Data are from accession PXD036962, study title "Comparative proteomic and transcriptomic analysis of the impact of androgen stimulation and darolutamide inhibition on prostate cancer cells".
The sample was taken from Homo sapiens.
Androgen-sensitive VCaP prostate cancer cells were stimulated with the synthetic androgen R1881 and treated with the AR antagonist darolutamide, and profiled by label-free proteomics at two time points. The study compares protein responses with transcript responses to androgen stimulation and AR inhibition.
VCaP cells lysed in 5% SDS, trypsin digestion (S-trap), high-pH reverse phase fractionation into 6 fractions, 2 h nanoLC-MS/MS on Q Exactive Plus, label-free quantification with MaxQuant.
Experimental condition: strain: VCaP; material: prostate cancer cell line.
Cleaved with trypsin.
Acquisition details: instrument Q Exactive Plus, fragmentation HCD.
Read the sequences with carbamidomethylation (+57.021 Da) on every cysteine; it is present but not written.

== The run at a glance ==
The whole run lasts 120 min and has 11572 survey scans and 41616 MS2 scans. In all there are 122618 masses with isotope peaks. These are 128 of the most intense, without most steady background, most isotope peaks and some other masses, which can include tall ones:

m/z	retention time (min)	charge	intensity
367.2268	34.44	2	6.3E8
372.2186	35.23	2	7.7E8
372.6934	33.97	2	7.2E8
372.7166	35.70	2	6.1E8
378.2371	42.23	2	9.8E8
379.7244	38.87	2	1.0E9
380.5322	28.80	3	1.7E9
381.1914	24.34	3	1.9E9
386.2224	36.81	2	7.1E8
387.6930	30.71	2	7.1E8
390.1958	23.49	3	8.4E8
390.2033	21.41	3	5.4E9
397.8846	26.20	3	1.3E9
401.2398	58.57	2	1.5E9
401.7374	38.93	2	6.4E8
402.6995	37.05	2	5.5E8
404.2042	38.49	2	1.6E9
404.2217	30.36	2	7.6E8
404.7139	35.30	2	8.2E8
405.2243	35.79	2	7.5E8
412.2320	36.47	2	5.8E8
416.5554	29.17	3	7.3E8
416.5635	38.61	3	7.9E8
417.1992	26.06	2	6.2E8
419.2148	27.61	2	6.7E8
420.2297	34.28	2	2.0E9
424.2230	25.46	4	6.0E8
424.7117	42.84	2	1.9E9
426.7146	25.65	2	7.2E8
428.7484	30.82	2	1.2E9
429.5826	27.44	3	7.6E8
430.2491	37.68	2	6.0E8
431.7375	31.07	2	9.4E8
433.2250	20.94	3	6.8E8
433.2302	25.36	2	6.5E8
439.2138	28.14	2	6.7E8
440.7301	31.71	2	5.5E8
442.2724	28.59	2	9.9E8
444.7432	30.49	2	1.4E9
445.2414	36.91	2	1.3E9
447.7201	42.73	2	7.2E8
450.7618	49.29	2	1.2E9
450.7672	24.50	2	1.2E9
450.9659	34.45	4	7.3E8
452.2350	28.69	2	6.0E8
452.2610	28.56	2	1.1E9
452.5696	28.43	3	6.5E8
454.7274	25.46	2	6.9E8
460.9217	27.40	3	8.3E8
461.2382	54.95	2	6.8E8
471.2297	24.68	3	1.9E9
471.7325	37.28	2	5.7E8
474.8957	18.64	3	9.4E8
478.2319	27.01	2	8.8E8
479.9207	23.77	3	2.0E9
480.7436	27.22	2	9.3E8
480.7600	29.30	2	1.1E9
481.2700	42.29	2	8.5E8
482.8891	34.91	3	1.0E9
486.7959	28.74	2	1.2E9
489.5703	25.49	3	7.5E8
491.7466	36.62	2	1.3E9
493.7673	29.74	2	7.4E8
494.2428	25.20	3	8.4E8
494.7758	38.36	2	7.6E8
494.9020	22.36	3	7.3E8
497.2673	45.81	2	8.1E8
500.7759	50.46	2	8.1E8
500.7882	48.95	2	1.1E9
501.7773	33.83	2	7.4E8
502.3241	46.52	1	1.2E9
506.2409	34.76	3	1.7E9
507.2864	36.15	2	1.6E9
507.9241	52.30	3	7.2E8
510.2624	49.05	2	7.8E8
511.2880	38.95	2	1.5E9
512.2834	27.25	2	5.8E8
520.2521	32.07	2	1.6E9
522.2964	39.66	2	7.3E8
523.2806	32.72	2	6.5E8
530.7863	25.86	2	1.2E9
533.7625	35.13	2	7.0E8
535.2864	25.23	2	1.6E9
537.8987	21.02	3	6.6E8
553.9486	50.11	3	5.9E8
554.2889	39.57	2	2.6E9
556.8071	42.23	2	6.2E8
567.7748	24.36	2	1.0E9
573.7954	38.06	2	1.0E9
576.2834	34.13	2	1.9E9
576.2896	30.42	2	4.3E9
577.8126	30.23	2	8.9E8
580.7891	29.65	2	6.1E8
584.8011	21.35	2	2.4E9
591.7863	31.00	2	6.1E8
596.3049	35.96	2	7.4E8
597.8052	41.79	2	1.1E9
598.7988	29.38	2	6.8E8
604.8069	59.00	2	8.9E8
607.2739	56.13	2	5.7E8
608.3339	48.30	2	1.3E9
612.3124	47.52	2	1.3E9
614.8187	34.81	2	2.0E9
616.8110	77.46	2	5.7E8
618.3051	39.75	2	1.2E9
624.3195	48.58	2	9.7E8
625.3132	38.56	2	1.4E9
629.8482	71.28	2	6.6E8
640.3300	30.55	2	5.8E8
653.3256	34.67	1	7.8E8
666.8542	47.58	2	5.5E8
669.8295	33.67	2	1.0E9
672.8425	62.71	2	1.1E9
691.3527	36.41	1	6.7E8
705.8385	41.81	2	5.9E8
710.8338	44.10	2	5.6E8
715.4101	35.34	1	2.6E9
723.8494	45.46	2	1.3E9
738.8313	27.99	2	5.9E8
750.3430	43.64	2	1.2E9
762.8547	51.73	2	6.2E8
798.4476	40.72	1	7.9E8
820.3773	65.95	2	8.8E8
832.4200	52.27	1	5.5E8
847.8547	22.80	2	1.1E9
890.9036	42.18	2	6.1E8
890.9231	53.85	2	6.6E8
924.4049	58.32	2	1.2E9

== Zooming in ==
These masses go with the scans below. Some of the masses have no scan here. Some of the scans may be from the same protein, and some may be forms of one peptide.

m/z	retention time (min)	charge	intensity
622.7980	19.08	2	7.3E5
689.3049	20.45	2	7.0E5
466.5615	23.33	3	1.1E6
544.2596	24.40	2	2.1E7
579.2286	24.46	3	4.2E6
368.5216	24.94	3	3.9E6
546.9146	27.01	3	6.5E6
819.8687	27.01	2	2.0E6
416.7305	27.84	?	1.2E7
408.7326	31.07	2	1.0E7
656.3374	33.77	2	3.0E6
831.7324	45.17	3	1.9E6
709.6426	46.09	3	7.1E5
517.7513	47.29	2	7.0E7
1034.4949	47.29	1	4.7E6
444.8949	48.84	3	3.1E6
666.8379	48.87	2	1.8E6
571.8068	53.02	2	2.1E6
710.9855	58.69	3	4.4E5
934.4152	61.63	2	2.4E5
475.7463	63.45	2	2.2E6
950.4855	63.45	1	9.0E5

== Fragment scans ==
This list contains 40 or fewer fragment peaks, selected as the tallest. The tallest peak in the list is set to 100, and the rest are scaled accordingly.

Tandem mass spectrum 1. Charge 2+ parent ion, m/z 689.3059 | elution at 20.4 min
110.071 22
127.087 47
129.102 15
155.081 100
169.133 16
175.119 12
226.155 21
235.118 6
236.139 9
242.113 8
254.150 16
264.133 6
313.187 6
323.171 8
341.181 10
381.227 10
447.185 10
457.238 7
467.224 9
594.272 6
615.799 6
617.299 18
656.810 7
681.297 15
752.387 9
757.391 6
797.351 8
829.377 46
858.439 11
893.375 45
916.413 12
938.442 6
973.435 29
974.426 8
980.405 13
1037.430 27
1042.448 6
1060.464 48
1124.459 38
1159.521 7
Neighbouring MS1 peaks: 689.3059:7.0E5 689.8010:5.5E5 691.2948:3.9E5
Identified fragments:
175.119 → y1+
594.272 → y5+
681.297 → y6+
893.375 → y8+
980.405 → y9+
1037.430 → y10+
1124.459 → y11+
155.081 → b2+
254.150 → b3+
341.181 → b4+
617.299 → y6-CH4SO+
829.377 → y8-CH4SO+
916.413 → y9-CH4SO+
973.435 → y10-CH4SO+
1060.464 → y11-CH4SO+
236.139 → b3-H2O+
323.171 → b4-H2O+
467.224 → b6-H2O+
127.087 → a2+
226.155 → a3+
313.187 → a4+
242.113 → internal GSP
Proposed sequence: GPVSGSPDSM(+15.99)NASR
ID confidence: confident
Protein: Inhibitor of nuclear factor kappa-B kinase subunit beta (IKBKB, O14920)

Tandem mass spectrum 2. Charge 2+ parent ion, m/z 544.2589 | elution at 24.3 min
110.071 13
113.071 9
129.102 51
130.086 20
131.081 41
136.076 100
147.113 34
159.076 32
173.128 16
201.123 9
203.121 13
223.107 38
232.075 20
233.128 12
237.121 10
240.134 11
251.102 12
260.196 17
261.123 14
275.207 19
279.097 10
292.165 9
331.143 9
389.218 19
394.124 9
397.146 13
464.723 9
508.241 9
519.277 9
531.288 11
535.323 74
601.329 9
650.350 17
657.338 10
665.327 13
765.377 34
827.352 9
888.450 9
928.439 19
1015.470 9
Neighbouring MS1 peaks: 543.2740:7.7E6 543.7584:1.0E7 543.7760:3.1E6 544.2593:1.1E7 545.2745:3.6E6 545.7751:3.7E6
Identified fragments:
147.113 → y1+
275.207 → y2+
535.323 → y4+
650.350 → y5+
765.377 → y6+
928.439 → y7+
464.723 → y7++
1015.470 → y8+
508.241 → y8++
159.076 → b2+
129.102 → y1-H2O+
130.086 → y1-NH3+
131.081 → a2+
223.107 → internal SY-CO
233.128 → internal PY-CO
251.102 → internal SY
261.123 → internal PY
279.097 → internal YD
292.165 → internal YK
389.218 → internal PYK
394.124 → internal YDD
136.076 → immonium Y
Proposed sequence: ASYDDPYKK via the M+1 peak
ID confidence: probable

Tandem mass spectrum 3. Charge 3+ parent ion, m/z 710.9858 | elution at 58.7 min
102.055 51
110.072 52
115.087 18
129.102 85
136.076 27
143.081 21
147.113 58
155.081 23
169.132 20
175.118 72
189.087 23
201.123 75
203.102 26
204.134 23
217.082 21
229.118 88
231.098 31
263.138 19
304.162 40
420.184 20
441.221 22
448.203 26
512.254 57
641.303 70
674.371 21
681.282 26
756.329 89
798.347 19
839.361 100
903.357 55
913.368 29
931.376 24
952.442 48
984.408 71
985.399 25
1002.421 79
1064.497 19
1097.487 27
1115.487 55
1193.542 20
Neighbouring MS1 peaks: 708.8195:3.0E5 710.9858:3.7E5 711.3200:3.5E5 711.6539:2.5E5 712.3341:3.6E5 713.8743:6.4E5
Identified fragments:
175.118 → y1+
304.162 → y2+
441.221 → y3+
512.254 → y4+
641.303 → y5+
756.329 → y6+
903.357 → y7+
681.282 → b6+
931.376 → b8+
1002.421 → b9+
1115.487 → b10+
839.361 → y7-CH4SO+
952.442 → y8-CH4SO+
913.368 → b8-H2O+
984.408 → b9-H2O+
1097.487 → b10-H2O+
102.055 → a1+
201.123 → internal DL-CO
229.118 → internal DL
110.072 → immonium H
136.076 → immonium Y
Proposed sequence: EADLDHYSAIIM(+15.99)DEAHER
ID confidence: confident
Protein: Pre-mRNA-splicing factor ATP-dependent RNA helicase PRP16 (DHX38, Q92620)

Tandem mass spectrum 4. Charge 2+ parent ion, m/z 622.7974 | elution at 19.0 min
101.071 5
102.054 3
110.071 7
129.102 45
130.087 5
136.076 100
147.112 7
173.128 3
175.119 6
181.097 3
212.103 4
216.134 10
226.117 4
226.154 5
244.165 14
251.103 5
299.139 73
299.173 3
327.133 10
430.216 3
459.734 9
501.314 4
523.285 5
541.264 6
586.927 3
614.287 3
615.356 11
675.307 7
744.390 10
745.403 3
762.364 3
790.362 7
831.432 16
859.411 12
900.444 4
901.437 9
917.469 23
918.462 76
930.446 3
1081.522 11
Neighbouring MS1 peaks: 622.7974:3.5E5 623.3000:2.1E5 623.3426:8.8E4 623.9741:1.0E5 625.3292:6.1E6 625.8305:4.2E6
Identified fragments:
147.112 → y1+
244.165 → y2+
501.314 → y4+
615.356 → y5+
744.390 → y6+
831.432 → y7+
918.462 → y8+
459.734 → y8++
1081.522 → y9+
541.264 → y9++
327.133 → b2+
129.102 → y1-H2O+
130.087 → y1-NH3+
226.154 → y2-H2O+
299.173 → y5-H2O++
900.444 → y8-H2O+
901.437 → y8-NH3+
299.139 → a2+
614.287 → prec-NH3++
251.103 → internal YS
102.054 → immonium E
136.076 → immonium Y
Proposed sequence: YYSSENTRPK
ID confidence: confident
Protein: Structural maintenance of chromosomes protein 6 (SMC6, Q96SB8)

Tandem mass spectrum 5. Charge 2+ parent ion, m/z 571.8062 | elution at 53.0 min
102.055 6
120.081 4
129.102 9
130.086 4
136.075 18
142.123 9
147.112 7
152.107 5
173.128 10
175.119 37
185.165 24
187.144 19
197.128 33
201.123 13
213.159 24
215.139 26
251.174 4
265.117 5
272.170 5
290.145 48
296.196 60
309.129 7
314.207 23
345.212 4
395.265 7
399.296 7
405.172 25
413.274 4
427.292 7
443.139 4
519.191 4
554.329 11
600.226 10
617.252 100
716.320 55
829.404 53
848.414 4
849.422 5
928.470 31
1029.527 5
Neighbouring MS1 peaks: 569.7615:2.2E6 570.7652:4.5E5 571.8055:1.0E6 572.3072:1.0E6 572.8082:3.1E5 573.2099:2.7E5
Identified fragments:
175.119 → y1+
290.145 → y2+
405.172 → y3+
617.252 → y5+
309.129 → y5++
716.320 → y6+
829.404 → y7+
928.470 → y8+
1029.527 → y9+
215.139 → b2+
314.207 → b3+
427.292 → b4+
600.226 → y5-NH3+
197.128 → b2-H2O+
296.196 → b3-H2O+
187.144 → a2+
399.296 → a4+
173.128 → internal TV-CO
185.165 → internal VI-CO
201.123 → internal TV
213.159 → internal VI
413.274 → internal TVIV
443.139 → internal PDDD
Proposed sequence: LTVIVPDDDR
ID confidence: confident
Protein: Transmembrane protein 248 (TMEM248, Q9NWD8)

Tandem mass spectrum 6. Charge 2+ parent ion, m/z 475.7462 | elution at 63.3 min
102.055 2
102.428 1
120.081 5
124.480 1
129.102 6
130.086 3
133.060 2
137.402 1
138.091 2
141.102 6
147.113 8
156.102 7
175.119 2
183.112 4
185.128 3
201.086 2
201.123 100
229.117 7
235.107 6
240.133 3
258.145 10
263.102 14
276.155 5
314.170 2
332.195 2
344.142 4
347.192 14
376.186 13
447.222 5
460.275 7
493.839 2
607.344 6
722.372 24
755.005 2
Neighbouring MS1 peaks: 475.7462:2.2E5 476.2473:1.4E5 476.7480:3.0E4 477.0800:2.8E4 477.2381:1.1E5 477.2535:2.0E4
Identified fragments:
147.113 → y1+
276.155 → y2+
347.192 → y3+
460.275 → y4+
607.344 → y5+
722.372 → y6+
229.117 → b2+
344.142 → b3+
129.102 → y1-H2O+
130.086 → y1-NH3+
258.145 → y2-H2O+
201.123 → a2+
185.128 → internal LA
201.086 → internal AE
235.107 → internal DF-CO
263.102 → internal DF
314.170 → internal LAE
332.195 → internal FLA
376.186 → internal IDF
447.222 → internal DFLA
102.055 → immonium E
120.081 → immonium F
Proposed sequence: DIDFLAEK
ID confidence: confident
Protein: Inosine-5'-monophosphate dehydrogenase 1 (IMPDH1, P20839)

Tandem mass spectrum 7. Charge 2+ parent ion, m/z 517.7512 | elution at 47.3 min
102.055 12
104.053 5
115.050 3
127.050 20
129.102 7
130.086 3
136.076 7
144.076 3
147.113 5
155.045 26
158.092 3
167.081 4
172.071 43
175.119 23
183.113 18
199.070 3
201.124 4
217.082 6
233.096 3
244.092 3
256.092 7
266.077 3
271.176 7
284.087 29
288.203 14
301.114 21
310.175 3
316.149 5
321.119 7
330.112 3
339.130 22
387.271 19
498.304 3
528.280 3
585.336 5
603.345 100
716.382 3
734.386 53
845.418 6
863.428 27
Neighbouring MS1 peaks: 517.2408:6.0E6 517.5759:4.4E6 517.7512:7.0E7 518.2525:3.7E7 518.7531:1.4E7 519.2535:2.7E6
Identified fragments:
175.119 → y1+
288.203 → y2+
387.271 → y3+
603.345 → y5+
734.386 → y6+
863.428 → y7+
172.071 → b2+
301.114 → b3+
158.092 → y1-NH3+
271.176 → y2-NH3+
498.304 → y4-H2O+
585.336 → y5-H2O+
845.418 → y7-H2O+
155.045 → b2-NH3+
284.087 → b3-NH3+
144.076 → a2+
199.070 → internal SE-H2O
217.082 → internal SE
244.092 → internal NE
316.149 → internal SEV
102.055 → immonium E
104.053 → immonium M
Proposed sequence: GNEMSEVLR
ID confidence: confident
Protein: V-type proton ATPase catalytic subunit A (ATP6V1A, P38606)

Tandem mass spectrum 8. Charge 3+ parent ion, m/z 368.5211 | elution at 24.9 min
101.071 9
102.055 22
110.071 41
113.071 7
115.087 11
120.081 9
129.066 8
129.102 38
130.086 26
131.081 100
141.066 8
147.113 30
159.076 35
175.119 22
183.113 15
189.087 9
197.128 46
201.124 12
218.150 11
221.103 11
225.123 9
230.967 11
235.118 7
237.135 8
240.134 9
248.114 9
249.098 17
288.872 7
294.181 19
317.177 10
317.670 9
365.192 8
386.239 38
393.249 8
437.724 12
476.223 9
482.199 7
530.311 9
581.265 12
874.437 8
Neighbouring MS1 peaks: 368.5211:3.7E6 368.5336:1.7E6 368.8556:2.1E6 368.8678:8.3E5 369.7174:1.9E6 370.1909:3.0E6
Identified fragments:
147.113 → y1+
294.181 → y2+
393.249 → y3+
197.128 → y3++
530.311 → y4+
874.437 → y7+
437.724 → y7++
159.076 → b2+
129.102 → y1-H2O+
130.086 → y1-NH3+
141.066 → b2-H2O+
131.081 → a2+
237.135 → internal HV
365.192 → internal QHV
482.199 → internal SEQH
101.071 → immonium Q
102.055 → immonium E
110.071 → immonium H
120.081 → immonium F
Proposed sequence: SAASEQHVFK
ID confidence: confident
Protein: Pre-mRNA-splicing factor ATP-dependent RNA helicase PRP16 (DHX38, Q92620)

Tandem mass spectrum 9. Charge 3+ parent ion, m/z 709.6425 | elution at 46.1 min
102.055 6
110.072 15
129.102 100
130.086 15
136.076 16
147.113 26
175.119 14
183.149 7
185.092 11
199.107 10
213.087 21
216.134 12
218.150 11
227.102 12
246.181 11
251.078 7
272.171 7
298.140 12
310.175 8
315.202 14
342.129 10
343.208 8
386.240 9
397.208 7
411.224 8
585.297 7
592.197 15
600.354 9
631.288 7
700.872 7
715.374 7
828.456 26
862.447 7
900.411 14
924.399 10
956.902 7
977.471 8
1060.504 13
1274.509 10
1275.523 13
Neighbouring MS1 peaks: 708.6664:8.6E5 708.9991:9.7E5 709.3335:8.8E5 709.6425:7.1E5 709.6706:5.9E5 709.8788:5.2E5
Identified fragments:
175.119 → y1+
272.171 → y2+
343.208 → y3+
600.354 → y6+
715.374 → y7+
862.447 → y8+
977.471 → y9+
631.288 → y11++
216.134 → b2+
1060.504 → y10-CH4SO+
199.107 → b2-NH3+
102.055 → immonium E
110.072 → immonium H
Proposed sequence: SKGESDDFHM(+15.99)DFDSAVAPR
ID confidence: confident
Protein: DNA topoisomerase 2-alpha (TOP2A, P11388)

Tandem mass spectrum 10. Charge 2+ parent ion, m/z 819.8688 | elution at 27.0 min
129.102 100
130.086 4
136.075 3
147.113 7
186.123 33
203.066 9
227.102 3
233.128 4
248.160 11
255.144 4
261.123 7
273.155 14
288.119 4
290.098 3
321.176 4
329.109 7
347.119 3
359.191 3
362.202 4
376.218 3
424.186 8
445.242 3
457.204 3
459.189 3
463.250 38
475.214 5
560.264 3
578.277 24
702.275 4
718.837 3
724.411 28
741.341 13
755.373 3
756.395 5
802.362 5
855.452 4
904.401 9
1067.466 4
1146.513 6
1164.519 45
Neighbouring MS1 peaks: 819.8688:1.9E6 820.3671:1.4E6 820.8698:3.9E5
Identified fragments:
147.113 → y1+
248.160 → y2+
376.218 → y3+
463.250 → y4+
578.277 → y5+
741.341 → y6+
904.401 → y7+
1067.466 → y8+
1164.519 → y9+
718.837 → y12++
203.066 → b2+
290.098 → b3+
347.119 → b4+
475.214 → b5+
129.102 → y1-H2O+
130.086 → y1-NH3+
359.191 → y3-NH3+
445.242 → y4-H2O+
560.264 → y5-H2O+
1146.513 → y9-H2O+
329.109 → b4-H2O+
457.204 → b5-H2O+
186.123 → internal GK
233.128 → internal PY-CO
255.144 → internal SGK-H2O
261.123 → internal PY
273.155 → internal SGK
424.186 → internal PYY
702.275 → internal PYYYN(+0.98)
136.075 → immonium Y
Proposed sequence: SDSGKPYYYN(+0.98)SQTK
ID confidence: confident
Protein: Pre-mRNA-processing factor 40 homolog A (PRPF40A, O75400)

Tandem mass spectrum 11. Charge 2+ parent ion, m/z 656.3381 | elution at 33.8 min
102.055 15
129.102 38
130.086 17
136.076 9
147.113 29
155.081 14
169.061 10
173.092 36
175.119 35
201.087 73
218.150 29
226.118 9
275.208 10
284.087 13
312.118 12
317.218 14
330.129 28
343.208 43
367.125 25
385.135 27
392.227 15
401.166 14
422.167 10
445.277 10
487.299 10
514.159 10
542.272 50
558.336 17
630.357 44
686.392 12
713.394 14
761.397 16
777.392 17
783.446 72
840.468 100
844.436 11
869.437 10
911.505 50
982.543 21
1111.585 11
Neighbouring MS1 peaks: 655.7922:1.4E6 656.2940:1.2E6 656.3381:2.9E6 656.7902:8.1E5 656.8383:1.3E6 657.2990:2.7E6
Identified fragments:
175.119 → y1+
487.299 → y4+
558.336 → y5+
686.392 → y7+
783.446 → y8+
392.227 → y8++
840.468 → y9+
911.505 → y10+
982.543 → y11+
1111.585 → y12+
201.087 → b2+
330.129 → b3+
401.166 → b4+
312.118 → b3-H2O+
173.092 → a2+
155.081 → internal GP
226.118 → internal AGP
102.055 → immonium E
Proposed sequence: AEEAAGPGAAALQR
ID confidence: confident
Protein: BTB/POZ domain-containing protein 2 (BTBD2, Q9BX70)

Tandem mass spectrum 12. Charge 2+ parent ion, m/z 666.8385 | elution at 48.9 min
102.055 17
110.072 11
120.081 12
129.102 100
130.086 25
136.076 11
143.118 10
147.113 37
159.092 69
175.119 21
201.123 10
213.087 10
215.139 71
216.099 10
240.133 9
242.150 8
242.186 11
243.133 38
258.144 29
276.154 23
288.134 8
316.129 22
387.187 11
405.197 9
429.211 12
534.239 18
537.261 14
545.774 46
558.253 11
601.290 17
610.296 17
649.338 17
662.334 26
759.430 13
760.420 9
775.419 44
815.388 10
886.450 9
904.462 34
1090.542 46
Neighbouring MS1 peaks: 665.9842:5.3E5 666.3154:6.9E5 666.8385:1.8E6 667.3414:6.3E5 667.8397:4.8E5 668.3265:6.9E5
Identified fragments:
147.113 → y1+
276.154 → y2+
405.197 → y3+
534.239 → y4+
662.334 → y5+
775.419 → y6+
904.462 → y7+
1090.542 → y8+
545.774 → y8++
610.296 → y9++
243.133 → b2+
429.211 → b3+
558.253 → b4+
129.102 → y1-H2O+
130.086 → y1-NH3+
258.144 → y2-H2O+
387.187 → y3-H2O+
886.450 → y7-H2O+
537.261 → y8-NH3++
601.290 → y9-H2O++
215.139 → a2+
242.186 → internal LK
288.134 → internal EW-CO
316.129 → internal EW
102.055 → immonium E
159.092 → immonium W
Proposed sequence: LEWELKEEEK
ID confidence: confident
Protein: Pre-mRNA-splicing factor SYF2 (SYF2, O95926)

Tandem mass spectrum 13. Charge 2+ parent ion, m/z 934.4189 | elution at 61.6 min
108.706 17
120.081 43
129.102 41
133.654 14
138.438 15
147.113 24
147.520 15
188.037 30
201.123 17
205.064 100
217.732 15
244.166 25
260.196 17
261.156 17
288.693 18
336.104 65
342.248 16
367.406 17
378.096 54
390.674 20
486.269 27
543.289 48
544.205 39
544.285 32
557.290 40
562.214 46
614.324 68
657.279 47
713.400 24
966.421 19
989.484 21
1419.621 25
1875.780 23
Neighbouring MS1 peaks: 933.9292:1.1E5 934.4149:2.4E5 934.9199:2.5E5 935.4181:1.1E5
Identified fragments:
147.113 → y1+
261.156 → y2+
486.269 → y4+
543.289 → y5+
614.324 → y6+
713.400 → y7+
1419.621 → y13+
205.064 → b2+
336.104 → b3+
129.102 → y1-H2O+
120.081 → immonium F
Proposed sequence: GM(+15.99)MIDEADEFVAGPQNK
ID confidence: confident
Protein: Integrator complex subunit 6 (INTS6, Q9UL03) (or a close relative)

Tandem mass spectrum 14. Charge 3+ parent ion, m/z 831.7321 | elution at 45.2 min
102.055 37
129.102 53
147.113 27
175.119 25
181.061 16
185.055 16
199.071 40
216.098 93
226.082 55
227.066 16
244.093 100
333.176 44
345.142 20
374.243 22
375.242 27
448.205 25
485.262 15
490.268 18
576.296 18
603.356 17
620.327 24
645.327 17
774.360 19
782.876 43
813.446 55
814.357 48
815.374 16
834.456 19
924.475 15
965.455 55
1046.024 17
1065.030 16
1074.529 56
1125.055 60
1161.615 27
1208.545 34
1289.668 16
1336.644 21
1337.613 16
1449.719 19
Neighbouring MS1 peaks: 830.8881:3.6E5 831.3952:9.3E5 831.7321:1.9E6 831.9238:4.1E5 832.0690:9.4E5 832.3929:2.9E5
Identified fragments:
147.113 → y1+
333.176 → y3+
448.205 → y4+
576.296 → y5+
965.455 → y8+
1208.545 → y10+
1336.644 → y11+
1449.719 → y12+
924.475 → y16++
1046.024 → y19++
1074.529 → y20++
1125.055 → y21++
244.093 → b2+
345.142 → b3+
129.102 → y1-H2O+
226.082 → b2-H2O+
227.066 → b2-NH3+
216.098 → a2+
102.055 → immonium E
Proposed sequence: NETGGGEGIEVLKNEPYEKDGEK via the M+1 peak
ID confidence: confident
Protein: Phosphatidylinositol transfer protein beta isoform (PITPNB, P48739)

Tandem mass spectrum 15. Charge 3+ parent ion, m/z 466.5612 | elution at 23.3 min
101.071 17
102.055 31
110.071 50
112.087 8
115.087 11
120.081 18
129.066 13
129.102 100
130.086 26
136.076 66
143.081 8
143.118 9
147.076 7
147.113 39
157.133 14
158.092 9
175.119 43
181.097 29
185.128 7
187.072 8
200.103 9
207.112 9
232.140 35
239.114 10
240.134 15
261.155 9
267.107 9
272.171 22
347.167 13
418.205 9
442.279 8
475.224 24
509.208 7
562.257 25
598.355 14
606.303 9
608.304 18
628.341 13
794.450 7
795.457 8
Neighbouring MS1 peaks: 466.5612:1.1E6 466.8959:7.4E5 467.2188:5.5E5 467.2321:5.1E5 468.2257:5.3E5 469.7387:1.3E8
Identified fragments:
175.119 → y1+
232.140 → y2+
347.167 → y3+
418.205 → y4+
475.224 → y5+
562.257 → y6+
158.092 → y1-NH3+
102.055 → immonium E
112.087 → immonium R-NH3
136.076 → immonium Y
Proposed sequence: KLAYSGSESGADGR
ID confidence: probable
Protein: Uncharacterized protein KIAA0930 (KIAA0930, Q6ICG6)

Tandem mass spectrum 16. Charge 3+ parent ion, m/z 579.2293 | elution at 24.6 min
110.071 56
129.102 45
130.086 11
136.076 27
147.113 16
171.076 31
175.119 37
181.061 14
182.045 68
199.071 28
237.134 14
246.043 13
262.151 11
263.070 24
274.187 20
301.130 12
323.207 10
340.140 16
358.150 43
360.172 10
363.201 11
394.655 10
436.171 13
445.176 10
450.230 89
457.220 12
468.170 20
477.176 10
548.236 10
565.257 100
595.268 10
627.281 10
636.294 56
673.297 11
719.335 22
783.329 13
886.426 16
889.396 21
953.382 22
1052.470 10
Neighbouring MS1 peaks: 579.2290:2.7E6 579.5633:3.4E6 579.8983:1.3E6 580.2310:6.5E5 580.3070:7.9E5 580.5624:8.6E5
Identified fragments:
175.119 → y1+
262.151 → y2+
363.201 → y3+
450.230 → y4+
565.257 → y5+
636.294 → y6+
263.070 → b2+
548.236 → y5-NH3+
199.071 → b2-CH4SO+
394.655 → b7-H2O++
237.134 → internal HV
301.130 → internal YH
358.150 → internal GYH
457.220 → internal GYHV
110.071 → immonium H
136.076 → immonium Y
Proposed sequence: DM(+15.99)GYHVSM(+31.99)MADSTSR
ID confidence: possible
Close rivals: DM(+15.99)GYHVSMM(+31.99)ADSTSR (unlikely)
Protein: V-type proton ATPase catalytic subunit A (ATP6V1A, P38606)

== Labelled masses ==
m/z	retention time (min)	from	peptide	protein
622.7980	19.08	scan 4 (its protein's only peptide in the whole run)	YYSSENTRPK	SMC6 (rests on one peptide)
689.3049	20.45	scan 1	GPVSGSPDSM(+15.99)NASR	IKBKB
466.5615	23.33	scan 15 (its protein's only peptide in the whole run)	KLAYSGSESGADGR	KIAA0930 (rests on one peptide)
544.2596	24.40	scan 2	ASYDDPYKK via the M+1 peak	-
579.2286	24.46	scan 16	DM(+15.99)GYHVSM(+31.99)MADSTSR (site uncertain)	ATP6V1A
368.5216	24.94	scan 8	SAASEQHVFK	DHX38
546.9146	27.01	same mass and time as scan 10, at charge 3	SDSGKPYYYN(+0.98)SQTK	PRPF40A
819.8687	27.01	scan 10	SDSGKPYYYN(+0.98)SQTK	PRPF40A
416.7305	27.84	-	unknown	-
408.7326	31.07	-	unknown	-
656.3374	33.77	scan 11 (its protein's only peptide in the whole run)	AEEAAGPGAAALQR	BTBD2 (rests on one peptide)
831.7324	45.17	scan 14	NETGGGEGIEVLKNEPYEKDGEK via the M+1 peak	PITPNB
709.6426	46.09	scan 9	SKGESDDFHM(+15.99)DFDSAVAPR	TOP2A
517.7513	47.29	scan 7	GNEMSEVLR	ATP6V1A
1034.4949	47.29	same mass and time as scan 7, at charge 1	GNEMSEVLR	ATP6V1A
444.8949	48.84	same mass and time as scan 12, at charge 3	LEWELKEEEK	SYF2
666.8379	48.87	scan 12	LEWELKEEEK	SYF2
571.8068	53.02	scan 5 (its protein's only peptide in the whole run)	LTVIVPDDDR	TMEM248 (rests on one peptide)
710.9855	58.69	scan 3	EADLDHYSAIIM(+15.99)DEAHER	DHX38
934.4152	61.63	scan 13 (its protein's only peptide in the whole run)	GM(+15.99)MIDEADEFVAGPQNK	INTS6 (or a close relative) (rests on one peptide)
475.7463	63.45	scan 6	DIDFLAEK	IMPDH1
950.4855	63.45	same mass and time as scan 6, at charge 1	DIDFLAEK	IMPDH1

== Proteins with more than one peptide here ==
- Scans 3 and 8: 2 peptides of Pre-mRNA-splicing factor ATP-dependent RNA helicase PRP16 (DHX38, Q92620). These scans cover residues 31-40 and 640-657 of its 1227 residues.
- Scans 7 and 16: 2 peptides of V-type proton ATPase catalytic subunit A (ATP6V1A, P38606). These scans cover residues 281-289 and 339-353 of its 617 residues.